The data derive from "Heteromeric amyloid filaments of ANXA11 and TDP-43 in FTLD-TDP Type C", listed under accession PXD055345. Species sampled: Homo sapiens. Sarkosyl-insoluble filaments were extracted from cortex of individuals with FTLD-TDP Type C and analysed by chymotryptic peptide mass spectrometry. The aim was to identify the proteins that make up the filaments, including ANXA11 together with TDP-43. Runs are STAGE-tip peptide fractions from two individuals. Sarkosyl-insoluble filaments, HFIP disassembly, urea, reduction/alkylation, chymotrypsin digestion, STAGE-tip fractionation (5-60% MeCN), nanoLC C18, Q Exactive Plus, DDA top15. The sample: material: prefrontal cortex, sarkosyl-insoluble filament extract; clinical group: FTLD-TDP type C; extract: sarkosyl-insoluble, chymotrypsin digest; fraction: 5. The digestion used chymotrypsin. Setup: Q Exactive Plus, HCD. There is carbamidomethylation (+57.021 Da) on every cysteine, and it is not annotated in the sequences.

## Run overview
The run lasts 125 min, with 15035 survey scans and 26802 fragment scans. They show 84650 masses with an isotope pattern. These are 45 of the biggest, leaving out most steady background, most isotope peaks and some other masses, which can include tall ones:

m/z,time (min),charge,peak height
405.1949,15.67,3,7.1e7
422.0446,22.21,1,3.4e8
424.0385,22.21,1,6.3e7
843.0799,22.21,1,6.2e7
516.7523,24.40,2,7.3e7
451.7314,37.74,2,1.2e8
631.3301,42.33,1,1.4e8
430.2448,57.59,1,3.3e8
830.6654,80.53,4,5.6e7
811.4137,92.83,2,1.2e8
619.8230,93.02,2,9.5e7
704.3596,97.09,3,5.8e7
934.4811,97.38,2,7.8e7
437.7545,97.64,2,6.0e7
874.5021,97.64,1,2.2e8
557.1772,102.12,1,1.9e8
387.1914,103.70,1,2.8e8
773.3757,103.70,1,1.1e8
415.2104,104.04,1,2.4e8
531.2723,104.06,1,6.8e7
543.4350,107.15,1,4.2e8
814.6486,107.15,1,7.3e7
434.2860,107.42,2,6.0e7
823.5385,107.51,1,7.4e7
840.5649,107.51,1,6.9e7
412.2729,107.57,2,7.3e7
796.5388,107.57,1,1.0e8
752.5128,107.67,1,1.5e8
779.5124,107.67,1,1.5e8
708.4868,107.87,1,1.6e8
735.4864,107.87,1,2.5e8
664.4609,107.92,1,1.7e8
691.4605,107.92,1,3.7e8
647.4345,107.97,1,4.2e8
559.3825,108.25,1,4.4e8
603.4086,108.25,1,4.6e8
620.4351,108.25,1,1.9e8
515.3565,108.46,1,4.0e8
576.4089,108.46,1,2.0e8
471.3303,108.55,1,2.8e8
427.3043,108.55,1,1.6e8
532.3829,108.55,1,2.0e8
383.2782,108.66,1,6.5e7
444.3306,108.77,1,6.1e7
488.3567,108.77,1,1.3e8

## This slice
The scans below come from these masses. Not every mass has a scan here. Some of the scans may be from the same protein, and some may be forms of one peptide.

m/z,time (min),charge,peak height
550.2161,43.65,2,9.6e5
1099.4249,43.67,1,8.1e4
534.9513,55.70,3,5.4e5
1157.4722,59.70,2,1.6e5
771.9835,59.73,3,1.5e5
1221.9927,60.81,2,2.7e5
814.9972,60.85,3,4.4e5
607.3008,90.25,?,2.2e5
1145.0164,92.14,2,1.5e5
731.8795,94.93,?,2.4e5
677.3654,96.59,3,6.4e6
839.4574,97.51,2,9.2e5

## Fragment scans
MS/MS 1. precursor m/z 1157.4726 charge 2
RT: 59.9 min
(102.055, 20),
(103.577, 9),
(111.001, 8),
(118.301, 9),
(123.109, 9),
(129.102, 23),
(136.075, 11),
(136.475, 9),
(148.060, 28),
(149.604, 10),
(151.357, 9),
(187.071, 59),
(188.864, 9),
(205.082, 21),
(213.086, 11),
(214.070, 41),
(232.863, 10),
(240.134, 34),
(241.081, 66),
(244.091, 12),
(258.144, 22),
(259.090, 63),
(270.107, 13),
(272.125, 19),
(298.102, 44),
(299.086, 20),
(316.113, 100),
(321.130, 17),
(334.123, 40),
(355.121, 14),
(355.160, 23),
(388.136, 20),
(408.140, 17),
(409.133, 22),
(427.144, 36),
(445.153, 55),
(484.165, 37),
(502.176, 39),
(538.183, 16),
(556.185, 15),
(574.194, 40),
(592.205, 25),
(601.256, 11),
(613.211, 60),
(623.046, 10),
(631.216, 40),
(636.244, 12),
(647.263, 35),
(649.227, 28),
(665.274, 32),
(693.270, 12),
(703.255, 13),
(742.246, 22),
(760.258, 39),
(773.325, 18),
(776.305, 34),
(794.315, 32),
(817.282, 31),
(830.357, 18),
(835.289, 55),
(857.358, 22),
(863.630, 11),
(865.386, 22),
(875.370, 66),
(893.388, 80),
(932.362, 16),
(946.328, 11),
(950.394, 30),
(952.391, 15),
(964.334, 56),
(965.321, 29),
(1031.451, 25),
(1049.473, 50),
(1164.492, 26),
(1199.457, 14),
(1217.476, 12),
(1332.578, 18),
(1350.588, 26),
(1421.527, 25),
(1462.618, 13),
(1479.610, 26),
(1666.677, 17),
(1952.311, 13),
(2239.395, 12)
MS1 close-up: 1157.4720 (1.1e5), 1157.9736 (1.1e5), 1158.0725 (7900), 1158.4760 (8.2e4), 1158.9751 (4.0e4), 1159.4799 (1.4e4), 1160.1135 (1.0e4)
Proposed peptide: EKDYEEVGVDSVEGEGEEEGE
Confidence: secure, 99%
Explained peaks: 102.055 = a1; 136.075 = Y immonium; 148.060 = y1; 187.071 = y2-H2O; 205.082 = y2; 240.134 = b2-H2O; 241.081 = EE-H2O internal; 244.091 = GEG internal; 258.144 = b2; 259.090 = EE internal; 316.113 = y3-H2O; 334.123 = y3; 355.160 = b3-H2O; 408.140 = DYE internal; 445.153 = y4-H2O; 574.194 = y5-H2O; 592.205 = y5; 631.216 = y6-H2O; 647.263 = b5-H2O; 649.227 = y6; 665.274 = b5; 760.258 = y7-H2O; 776.305 = b6-H2O; 794.315 = b6; 817.282 = y8-H2O; 835.289 = y8; 865.386 = a7; 875.370 = b7-H2O; 893.388 = b7; 946.328 = y9-H2O; 950.394 = b8; 964.334 = y9; 1031.451 = b9-H2O; 1049.473 = b9; 1164.492 = b10; 1332.578 = b12-H2O; 1350.588 = b12; 1421.527 = y14; 1462.618 = b13-NH3

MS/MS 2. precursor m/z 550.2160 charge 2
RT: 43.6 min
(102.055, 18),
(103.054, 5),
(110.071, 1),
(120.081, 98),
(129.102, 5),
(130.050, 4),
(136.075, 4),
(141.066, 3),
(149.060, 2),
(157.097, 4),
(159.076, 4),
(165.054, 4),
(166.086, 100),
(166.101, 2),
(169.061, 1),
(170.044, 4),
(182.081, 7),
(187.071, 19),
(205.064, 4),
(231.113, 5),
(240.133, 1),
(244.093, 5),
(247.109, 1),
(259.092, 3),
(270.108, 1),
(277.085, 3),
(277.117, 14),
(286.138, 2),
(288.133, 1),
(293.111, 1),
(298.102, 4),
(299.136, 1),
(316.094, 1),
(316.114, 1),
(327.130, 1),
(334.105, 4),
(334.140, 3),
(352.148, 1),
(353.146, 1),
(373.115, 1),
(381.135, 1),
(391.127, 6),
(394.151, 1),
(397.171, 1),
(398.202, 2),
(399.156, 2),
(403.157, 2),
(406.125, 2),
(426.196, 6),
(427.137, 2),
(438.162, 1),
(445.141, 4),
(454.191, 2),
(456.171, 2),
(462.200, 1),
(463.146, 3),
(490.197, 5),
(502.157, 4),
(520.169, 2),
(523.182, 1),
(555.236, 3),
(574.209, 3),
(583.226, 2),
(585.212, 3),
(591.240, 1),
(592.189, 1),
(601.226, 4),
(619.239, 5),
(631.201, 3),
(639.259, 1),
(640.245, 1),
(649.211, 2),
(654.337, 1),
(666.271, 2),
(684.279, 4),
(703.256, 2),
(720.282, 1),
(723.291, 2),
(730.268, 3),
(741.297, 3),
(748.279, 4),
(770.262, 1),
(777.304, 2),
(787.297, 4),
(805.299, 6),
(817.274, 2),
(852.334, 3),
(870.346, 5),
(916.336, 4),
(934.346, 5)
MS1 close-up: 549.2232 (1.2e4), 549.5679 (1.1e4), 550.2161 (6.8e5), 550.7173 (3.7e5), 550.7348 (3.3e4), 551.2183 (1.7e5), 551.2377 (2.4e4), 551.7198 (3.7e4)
Proposed peptide: VGEGM(ox)EEGEF
Confidence: probable, 95%
Explained peaks: 102.055 = E immonium; 120.081 = F immonium; 129.102 = a2; 157.097 = b2; 159.076 = GE-CO internal; 166.086 = y1; 169.061 = GE-H2O internal; 187.071 = GE internal; 205.064 = GM(ox) internal; 244.093 = GEG internal; 259.092 = EE internal; 277.085 = M(ox)E internal; 277.117 = y2-H2O; 286.138 = b3; 298.102 = EEG-H2O internal; 316.094 = EGM(ox)-H2O internal; 316.114 = EEG internal; 334.105 = EGM(ox) internal; 334.140 = y3-H2O; 352.148 = y3; 391.127 = GEGM(ox) internal; 406.125 = M(ox)EE internal; 426.196 = b5-CH4SO; 462.200 = a5; 463.146 = EGM(ox)E internal; 490.197 = b5; 555.236 = b6-CH4SO; 591.240 = a6; 601.226 = b6-H2O; 619.239 = b6; 684.279 = b7-CH4SO; 720.282 = a7; 730.268 = b7-H2O; 748.279 = b7; 777.304 = a8; 787.297 = b8-H2O; 805.299 = b8; 870.346 = b9-CH4SO; 916.336 = b9-H2O; 934.346 = b9

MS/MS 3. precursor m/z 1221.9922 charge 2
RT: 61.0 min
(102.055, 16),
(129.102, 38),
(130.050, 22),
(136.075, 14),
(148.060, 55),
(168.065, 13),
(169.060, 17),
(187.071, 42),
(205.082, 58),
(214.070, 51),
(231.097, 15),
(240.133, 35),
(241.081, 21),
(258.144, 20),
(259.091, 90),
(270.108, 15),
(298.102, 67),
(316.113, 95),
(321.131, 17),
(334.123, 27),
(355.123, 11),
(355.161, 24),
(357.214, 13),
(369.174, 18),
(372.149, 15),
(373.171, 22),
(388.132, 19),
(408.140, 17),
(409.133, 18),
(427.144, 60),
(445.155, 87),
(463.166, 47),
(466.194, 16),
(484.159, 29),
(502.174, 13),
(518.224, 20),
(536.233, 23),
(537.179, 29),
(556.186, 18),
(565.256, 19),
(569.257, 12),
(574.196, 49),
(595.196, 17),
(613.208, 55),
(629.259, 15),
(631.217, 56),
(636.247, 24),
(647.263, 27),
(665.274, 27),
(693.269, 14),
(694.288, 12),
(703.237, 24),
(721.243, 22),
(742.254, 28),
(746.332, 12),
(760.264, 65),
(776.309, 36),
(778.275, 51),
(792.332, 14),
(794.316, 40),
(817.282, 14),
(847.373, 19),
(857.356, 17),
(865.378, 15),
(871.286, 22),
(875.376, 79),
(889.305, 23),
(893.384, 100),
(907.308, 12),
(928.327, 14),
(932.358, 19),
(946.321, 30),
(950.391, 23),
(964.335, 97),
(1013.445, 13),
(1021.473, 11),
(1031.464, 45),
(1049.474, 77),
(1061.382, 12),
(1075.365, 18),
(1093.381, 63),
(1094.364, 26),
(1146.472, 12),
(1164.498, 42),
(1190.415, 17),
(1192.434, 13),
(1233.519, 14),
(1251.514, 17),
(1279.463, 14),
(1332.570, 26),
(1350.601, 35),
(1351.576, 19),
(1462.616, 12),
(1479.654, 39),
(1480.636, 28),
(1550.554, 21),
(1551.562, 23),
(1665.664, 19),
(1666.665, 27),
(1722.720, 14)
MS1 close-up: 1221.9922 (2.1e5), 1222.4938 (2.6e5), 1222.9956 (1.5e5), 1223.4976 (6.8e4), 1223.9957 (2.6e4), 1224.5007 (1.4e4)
Against scan 1, the neutral mass is about 129.04 Da heavier. Shared peaks include that scan's b2, b5, b6, b7, b9, b10, b12 and y1. Shifted by that mass: that scan's y2 to 334.123 (y3 here), y3 to 463.166 (y4 here), y5 to 721.243 (y6 here), y6 to 778.275 (y7 here), y8 to 964.335 (y9 here).
Proposed peptide: EKDYEEVGVDSVEGEGEEEGEE
Confidence: secure, 99%
Explained peaks: 102.055 = a1; 130.050 = y1-H2O; 136.075 = Y immonium; 148.060 = y1; 169.060 = EG-H2O internal; 187.071 = EG internal; 240.133 = b2-H2O; 258.144 = b2; 259.091 = y2-H2O; 316.113 = y3-H2O; 334.123 = y3; 355.161 = b3-H2O; 373.171 = b3; 388.132 = EEE internal; 408.140 = DYE internal; 445.155 = y4-H2O; 463.166 = y4; 518.224 = b4-H2O; 536.233 = b4; 537.179 = DYEE internal; 574.196 = y5-H2O; 647.263 = b5-H2O; 665.274 = b5; 703.237 = y6-H2O; 721.243 = y6; 760.264 = y7-H2O; 776.309 = b6-H2O; 778.275 = y7; 794.316 = b6; 875.376 = b7-H2O; 889.305 = y8-H2O; 893.384 = b7; 907.308 = y8; 946.321 = y9-H2O; 964.335 = y9; 1021.473 = a9; 1031.464 = b9-H2O; 1049.474 = b9; 1075.365 = y10-H2O; 1093.381 = y10; 1164.498 = b10; 1192.434 = y11; 1233.519 = b11-H2O; 1251.514 = b11; 1279.463 = y12; 1332.570 = b12-H2O; 1350.601 = b12; 1462.616 = b13-NH3; 1479.654 = b13; 1722.720 = b16

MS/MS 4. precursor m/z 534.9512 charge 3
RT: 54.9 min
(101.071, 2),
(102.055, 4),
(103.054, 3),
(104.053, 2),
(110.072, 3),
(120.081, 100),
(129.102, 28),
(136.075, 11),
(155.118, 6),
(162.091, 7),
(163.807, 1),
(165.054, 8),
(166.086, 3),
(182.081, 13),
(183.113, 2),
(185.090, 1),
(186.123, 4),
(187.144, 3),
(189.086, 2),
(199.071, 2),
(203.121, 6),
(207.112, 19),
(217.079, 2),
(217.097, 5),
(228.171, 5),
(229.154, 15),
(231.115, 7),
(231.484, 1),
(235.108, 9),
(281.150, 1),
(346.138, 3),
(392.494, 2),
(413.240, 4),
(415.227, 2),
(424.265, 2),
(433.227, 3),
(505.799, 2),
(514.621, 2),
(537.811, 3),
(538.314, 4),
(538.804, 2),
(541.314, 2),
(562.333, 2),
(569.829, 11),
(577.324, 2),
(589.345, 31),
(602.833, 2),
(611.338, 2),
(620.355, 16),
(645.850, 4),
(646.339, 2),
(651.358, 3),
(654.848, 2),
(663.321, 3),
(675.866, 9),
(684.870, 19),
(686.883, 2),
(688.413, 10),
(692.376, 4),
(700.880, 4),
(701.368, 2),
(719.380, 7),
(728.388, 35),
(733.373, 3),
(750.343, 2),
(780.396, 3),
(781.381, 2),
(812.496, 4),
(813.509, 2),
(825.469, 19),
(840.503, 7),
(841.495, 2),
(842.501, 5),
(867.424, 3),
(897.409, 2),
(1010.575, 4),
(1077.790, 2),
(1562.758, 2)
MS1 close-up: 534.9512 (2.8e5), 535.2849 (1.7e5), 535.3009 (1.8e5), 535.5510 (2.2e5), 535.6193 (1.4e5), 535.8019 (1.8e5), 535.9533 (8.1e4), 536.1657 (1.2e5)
Proposed peptide: FSETGAGKHVPRAVF
Confidence: secure, 99%
Explained peaks: 102.055 = E immonium; 110.072 = H immonium; 120.081 = F immonium; 166.086 = y1; 186.123 = GK internal; 189.086 = SE-CO internal; 199.071 = SE-H2O internal; 207.112 = a2; 217.079 = SE internal; 217.097 = b2-H2O; 235.108 = b2; 346.138 = b3-H2O; 413.240 = y7^2+; 424.265 = VPRA internal; 505.799 = y9^2+; 541.314 = y10^2+; 569.829 = y11^2+; 589.345 = y5; 611.338 = y12-H2O^2+; 620.355 = y12^2+; 675.866 = y13-H2O^2+; 684.870 = y13^2+; 688.413 = y6; 719.380 = b14^2+; 728.388 = y14^2+; 825.469 = y7; 897.409 = b9-H2O; 1010.575 = y9

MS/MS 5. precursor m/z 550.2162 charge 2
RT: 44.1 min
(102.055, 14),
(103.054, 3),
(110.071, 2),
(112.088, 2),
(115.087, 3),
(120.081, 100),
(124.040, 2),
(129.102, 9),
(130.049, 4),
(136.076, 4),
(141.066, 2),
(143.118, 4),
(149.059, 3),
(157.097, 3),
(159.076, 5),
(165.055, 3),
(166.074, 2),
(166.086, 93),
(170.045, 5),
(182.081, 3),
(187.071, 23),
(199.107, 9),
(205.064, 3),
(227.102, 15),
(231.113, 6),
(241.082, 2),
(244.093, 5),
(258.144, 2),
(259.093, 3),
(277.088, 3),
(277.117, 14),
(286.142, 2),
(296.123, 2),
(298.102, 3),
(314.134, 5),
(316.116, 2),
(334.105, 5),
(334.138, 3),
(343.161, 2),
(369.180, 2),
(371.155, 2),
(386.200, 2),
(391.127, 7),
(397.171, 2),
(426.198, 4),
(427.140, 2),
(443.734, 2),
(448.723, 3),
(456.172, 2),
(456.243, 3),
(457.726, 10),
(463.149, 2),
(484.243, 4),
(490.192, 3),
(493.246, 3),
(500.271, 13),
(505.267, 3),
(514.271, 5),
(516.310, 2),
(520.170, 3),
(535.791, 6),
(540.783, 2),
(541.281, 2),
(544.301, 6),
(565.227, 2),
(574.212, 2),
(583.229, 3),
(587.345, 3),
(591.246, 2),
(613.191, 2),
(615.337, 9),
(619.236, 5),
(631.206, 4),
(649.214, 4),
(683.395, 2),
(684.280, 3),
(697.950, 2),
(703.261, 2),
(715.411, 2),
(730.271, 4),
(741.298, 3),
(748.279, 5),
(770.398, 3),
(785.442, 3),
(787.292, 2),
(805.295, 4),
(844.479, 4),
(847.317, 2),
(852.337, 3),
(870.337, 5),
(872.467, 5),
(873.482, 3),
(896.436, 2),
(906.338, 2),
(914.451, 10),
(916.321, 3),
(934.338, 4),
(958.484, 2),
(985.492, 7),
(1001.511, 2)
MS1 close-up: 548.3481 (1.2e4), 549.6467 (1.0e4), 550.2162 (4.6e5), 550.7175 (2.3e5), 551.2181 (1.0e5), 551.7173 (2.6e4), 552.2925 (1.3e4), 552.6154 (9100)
Same precursor as scan 2. Shared peaks include that scan's b2, b3, b5, b6, b7, b8, b9 and y1.
Proposed peptide: VGEGM(ox)EEGEF
Confidence: secure, 98%
Explained peaks: 102.055 = E immonium; 120.081 = F immonium; 129.102 = a2; 157.097 = b2; 159.076 = GE-CO internal; 166.086 = y1; 187.071 = GE internal; 205.064 = GM(ox) internal; 241.082 = EE-H2O internal; 244.093 = GEG internal; 258.144 = a3; 259.093 = EE internal; 277.117 = y2-H2O; 286.142 = b3; 334.105 = EGM(ox) internal; 334.138 = y3-H2O; 343.161 = b4; 391.127 = GEGM(ox) internal; 426.198 = b5-CH4SO; 463.149 = EGM(ox)E internal; 490.192 = b5; 591.246 = a6; 619.236 = b6; 684.280 = b7-CH4SO; 730.271 = b7-H2O; 741.298 = b8-CH4SO; 748.279 = b7; 787.292 = b8-H2O; 805.295 = b8; 916.321 = b9-H2O; 934.338 = b9

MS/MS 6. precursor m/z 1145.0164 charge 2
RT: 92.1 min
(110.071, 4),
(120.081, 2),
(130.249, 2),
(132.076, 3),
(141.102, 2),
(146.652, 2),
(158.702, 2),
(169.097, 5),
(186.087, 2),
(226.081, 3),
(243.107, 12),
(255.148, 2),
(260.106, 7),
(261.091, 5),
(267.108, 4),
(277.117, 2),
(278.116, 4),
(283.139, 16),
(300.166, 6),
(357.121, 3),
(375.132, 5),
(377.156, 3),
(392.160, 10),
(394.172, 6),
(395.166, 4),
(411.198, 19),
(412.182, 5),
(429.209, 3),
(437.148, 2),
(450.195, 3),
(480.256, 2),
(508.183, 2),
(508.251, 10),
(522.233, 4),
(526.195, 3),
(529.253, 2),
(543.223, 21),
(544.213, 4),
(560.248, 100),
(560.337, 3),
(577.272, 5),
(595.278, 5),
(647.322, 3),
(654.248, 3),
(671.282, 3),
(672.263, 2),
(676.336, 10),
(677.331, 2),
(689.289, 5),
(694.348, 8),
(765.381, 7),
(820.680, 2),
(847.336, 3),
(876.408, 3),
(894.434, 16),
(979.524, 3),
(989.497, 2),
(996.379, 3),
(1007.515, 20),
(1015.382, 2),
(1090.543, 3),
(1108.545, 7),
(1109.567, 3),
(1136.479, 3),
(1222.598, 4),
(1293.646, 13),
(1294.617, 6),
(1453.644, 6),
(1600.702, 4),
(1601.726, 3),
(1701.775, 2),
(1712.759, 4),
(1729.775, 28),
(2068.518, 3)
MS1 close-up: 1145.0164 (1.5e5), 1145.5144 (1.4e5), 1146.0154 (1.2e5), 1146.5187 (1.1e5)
Proposed peptide: HEQLSVAEITNACFEPANQM
Confidence: secure, 99%
Explained peaks: 110.071 = H immonium; 120.081 = F immonium; 141.102 = PA-CO internal; 169.097 = PA internal; 186.087 = NA internal; 243.107 = NQ internal; 260.106 = y2-H2O; 261.091 = y2-NH3; 267.108 = b2; 277.117 = FE internal; 278.116 = y2; 283.139 = PAN internal; 375.132 = y3-NH3; 377.156 = b3-H2O; 392.160 = y3; 395.166 = b3; 411.198 = PANQ internal; 412.182 = EPAN internal; 437.148 = CFE internal; 480.256 = a4; 508.183 = ACFE internal; 508.251 = b4; 543.223 = y5-NH3; 560.248 = y5; 577.272 = b5-H2O; 595.278 = b5; 647.322 = b12^2+; 671.282 = y6-H2O; 672.263 = y6-NH3; 676.336 = b6-H2O; 677.331 = b6-NH3; 689.289 = y6; 694.348 = b6; 765.381 = b7; 876.408 = b8-H2O; 894.434 = b8; 989.497 = b9-H2O; 996.379 = y8; 1007.515 = b9; 1090.543 = b10-H2O; 1108.545 = b10; 1222.598 = b11; 1293.646 = b12; 1701.775 = a15; 1712.759 = b15-NH3; 1729.775 = b15

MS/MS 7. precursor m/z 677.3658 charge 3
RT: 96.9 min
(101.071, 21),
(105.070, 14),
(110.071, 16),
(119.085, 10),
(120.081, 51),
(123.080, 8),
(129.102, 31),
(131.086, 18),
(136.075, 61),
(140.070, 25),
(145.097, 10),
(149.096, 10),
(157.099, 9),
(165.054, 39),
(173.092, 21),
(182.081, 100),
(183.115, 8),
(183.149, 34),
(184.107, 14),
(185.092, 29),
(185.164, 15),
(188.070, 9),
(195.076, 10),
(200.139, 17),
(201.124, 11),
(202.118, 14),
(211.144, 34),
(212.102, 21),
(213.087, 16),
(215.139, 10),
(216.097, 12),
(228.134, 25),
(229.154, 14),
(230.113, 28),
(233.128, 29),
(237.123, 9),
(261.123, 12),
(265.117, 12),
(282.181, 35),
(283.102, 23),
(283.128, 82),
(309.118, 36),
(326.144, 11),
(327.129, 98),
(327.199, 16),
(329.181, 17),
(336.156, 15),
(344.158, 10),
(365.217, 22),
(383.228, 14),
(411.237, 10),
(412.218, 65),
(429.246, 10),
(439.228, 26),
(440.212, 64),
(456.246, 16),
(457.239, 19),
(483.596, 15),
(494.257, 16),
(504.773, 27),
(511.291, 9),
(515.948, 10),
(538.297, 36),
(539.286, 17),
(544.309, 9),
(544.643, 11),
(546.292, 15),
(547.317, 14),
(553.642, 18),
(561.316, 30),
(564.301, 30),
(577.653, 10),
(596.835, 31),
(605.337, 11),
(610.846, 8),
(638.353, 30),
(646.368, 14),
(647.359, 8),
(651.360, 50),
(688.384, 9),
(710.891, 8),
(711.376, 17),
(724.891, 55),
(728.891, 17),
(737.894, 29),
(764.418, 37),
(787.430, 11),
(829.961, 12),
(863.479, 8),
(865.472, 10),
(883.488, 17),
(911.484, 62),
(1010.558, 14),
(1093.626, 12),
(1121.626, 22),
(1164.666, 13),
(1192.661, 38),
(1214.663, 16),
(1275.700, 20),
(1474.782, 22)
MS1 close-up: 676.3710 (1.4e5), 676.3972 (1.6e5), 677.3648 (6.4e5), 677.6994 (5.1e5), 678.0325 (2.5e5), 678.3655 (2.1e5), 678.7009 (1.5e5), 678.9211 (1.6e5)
Proposed peptide: QTNLVPYPRIHFPLATY
Confidence: secure, 99%
Explained peaks: 101.071 = a1; 110.071 = H immonium; 120.081 = F immonium; 136.075 = Y immonium; 145.097 = AT-CO internal; 173.092 = AT internal; 182.081 = y1; 183.149 = PL-CO internal; 200.139 = NL-CO internal; 202.118 = a2; 211.144 = PL internal; 212.102 = b2-H2O; 213.087 = b2-NH3; 216.097 = TN internal; 228.134 = NL internal; 230.113 = b2; 233.128 = PY-CO internal; 261.123 = PY internal; 265.117 = y2-H2O; 282.181 = PLA internal; 283.128 = y2; 326.144 = b3-H2O; 327.129 = b3-NH3; 329.181 = TNL internal; 336.156 = y3-H2O; 344.158 = b3; 383.228 = PLAT internal; 429.246 = a4; 439.228 = b4-H2O; 440.212 = b4-NH3; 457.239 = b4; 538.297 = b5-H2O; 539.286 = b5-NH3; 546.292 = y5-H2O; 564.301 = y5; 651.360 = b11-H2O^2+; 711.376 = y6; 724.891 = b12-H2O^2+; 728.891 = y12-H2O^2+; 737.894 = y12^2+; 764.418 = PYPRIH internal; 787.430 = y13^2+; 829.961 = b14-H2O^2+; 865.472 = b15-H2O^2+; 1214.663 = y10; 1474.782 = y12

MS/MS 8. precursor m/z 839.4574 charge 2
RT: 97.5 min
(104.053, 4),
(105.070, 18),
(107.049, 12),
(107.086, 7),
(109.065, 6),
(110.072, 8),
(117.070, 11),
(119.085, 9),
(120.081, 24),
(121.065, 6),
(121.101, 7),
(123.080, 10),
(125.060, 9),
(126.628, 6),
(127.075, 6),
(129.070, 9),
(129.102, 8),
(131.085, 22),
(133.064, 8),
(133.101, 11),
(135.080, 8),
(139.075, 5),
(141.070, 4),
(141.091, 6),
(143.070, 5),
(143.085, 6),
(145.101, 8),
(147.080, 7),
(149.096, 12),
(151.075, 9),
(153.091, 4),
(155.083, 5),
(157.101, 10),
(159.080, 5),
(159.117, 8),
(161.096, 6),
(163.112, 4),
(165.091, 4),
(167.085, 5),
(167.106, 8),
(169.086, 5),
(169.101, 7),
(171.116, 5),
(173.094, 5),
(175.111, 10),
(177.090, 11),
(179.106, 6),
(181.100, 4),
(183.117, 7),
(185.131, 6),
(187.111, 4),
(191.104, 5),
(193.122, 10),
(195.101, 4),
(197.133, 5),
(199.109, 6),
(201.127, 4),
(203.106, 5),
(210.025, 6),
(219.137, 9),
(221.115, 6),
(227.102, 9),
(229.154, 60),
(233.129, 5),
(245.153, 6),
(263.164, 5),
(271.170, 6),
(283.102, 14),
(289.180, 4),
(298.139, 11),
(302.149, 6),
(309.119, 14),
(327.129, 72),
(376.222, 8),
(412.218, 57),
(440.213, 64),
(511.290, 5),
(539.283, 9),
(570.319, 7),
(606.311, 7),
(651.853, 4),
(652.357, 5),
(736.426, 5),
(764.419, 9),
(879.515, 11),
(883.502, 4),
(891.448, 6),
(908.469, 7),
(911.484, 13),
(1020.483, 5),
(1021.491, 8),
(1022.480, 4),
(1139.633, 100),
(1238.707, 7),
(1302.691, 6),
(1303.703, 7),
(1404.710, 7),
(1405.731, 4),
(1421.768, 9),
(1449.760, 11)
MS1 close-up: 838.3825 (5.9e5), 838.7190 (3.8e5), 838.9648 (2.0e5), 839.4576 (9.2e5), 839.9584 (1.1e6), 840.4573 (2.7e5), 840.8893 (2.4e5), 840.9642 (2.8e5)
Proposed peptide: (pyro)-QTNLVPYPRIHFPL
Confidence: probable, 90%
Explained peaks: 110.072 = H immonium; 120.081 = F immonium; 229.154 = y2; 309.119 = b3-H2O; 327.129 = b3; 376.222 = y3; 412.218 = a4; 440.213 = b4; 511.290 = a5; 539.283 = b5; 570.319 = y9^2+; 651.853 = b11^2+; 652.357 = b11^2+ isotope; 764.419 = PYPRIH internal; 879.515 = y7; 1139.633 = y9; 1238.707 = y10; 1302.691 = b11; 1303.703 = b11 isotope; 1421.768 = a12; 1449.760 = b12

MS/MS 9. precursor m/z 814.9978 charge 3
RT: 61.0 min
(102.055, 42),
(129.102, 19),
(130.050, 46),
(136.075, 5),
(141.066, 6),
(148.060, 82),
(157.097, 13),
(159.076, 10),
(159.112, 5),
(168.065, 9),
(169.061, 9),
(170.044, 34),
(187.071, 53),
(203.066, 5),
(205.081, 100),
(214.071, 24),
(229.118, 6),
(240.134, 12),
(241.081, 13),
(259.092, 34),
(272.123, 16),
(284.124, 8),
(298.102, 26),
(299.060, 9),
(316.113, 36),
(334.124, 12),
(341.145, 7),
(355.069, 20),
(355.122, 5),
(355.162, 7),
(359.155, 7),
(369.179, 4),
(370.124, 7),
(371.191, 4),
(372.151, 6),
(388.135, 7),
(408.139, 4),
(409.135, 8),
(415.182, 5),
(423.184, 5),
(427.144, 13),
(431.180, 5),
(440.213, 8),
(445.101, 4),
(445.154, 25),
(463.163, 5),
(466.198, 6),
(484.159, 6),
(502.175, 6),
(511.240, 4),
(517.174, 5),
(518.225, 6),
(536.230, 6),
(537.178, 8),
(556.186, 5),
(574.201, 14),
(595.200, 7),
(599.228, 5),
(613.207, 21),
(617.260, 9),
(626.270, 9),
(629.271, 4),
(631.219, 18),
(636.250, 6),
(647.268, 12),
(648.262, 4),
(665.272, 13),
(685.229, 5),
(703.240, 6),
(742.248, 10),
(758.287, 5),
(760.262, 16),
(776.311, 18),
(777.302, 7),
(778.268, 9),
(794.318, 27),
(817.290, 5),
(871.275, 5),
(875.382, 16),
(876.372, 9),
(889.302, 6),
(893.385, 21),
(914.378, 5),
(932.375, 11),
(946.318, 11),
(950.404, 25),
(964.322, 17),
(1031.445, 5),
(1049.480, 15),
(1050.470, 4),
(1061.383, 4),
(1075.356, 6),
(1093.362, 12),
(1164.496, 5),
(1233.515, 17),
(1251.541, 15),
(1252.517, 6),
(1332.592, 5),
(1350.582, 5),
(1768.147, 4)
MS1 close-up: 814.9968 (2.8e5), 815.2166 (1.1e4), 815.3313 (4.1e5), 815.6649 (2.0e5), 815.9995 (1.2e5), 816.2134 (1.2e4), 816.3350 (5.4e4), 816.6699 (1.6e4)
Same neutral mass as scan 3, at another charge and at about the same time. Recurring here: scan 3's b11, b12, y1, y3, y4, y7, y9 and y10.
Proposed peptide: EKDYEEVGVDSVEGEGEEEGEE
Confidence: secure, 99%
Explained peaks: 102.055 = a1; 129.102 = VG-CO internal; 130.050 = y1-H2O; 136.075 = Y immonium; 148.060 = y1; 157.097 = VG internal; 159.076 = EG-CO internal; 169.061 = EG-H2O internal; 187.071 = EG internal; 203.066 = DS internal; 229.118 = EV internal; 240.134 = b2-H2O; 259.092 = y2-H2O; 272.123 = GVD internal; 316.113 = y3-H2O; 334.124 = y3; 355.162 = b3-H2O; 359.155 = GVDS internal; 370.124 = EEE-H2O internal; 371.191 = VGVD internal; 388.135 = EEE internal; 408.139 = DYE internal; 415.182 = EEVG internal; 445.154 = y4-H2O; 463.163 = y4; 518.225 = b4-H2O; 536.230 = b4; 537.178 = DYEE internal; 574.201 = y5-H2O; 617.260 = b11-H2O^2+; 626.270 = b11^2+; 647.268 = b5-H2O; 665.272 = b5; 703.240 = y6-H2O; 760.262 = y7-H2O; 776.311 = b6-H2O; 777.302 = b6-NH3; 778.268 = y7; 794.318 = b6; 875.382 = b7-H2O; 876.372 = b7-NH3; 889.302 = y8-H2O; 893.385 = b7; 932.375 = b8-H2O; 946.318 = y9-H2O; 950.404 = b8; 964.322 = y9; 1031.445 = b9-H2O; 1049.480 = b9; 1075.356 = y10-H2O; 1093.362 = y10; 1164.496 = b10; 1233.515 = b11-H2O; 1251.541 = b11; 1332.592 = b12-H2O; 1350.582 = b12

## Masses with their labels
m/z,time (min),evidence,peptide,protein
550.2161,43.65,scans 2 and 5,VGEGM(ox)EEGEF,TUBA1B (or a close relative)
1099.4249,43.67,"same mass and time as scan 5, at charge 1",VGEGM(ox)EEGEF,TUBA1B (or a close relative)
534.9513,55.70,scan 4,FSETGAGKHVPRAVF,TUBA1B (or a close relative)
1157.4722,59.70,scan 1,EKDYEEVGVDSVEGEGEEEGE,TUBA1B (or a close relative)
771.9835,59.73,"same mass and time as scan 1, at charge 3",EKDYEEVGVDSVEGEGEEEGE,TUBA1B (or a close relative)
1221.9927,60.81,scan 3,EKDYEEVGVDSVEGEGEEEGEE,TUBA1B (or a close relative)
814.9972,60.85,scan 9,EKDYEEVGVDSVEGEGEEEGEE,TUBA1B (or a close relative)
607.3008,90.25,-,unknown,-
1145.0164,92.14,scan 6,HEQLSVAEITNACFEPANQM,TUBA1B (or a close relative)
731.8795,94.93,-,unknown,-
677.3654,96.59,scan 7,QTNLVPYPRIHFPLATY,TUBA1B (or a close relative)
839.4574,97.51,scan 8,(pyro)-QTNLVPYPRIHFPL,TUBA1B (or a close relative)

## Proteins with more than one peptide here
- Scans 1, 2, 3, 4, 5, 6, 7, 8 and 9: 7 peptides of Tubulin alpha-1B chain (TUBA1B, P68363). These scans cover residues 53-67, 256-272, 283-302, 409-418 and 429-450 of its 451 residues. Each could also come from a close relative.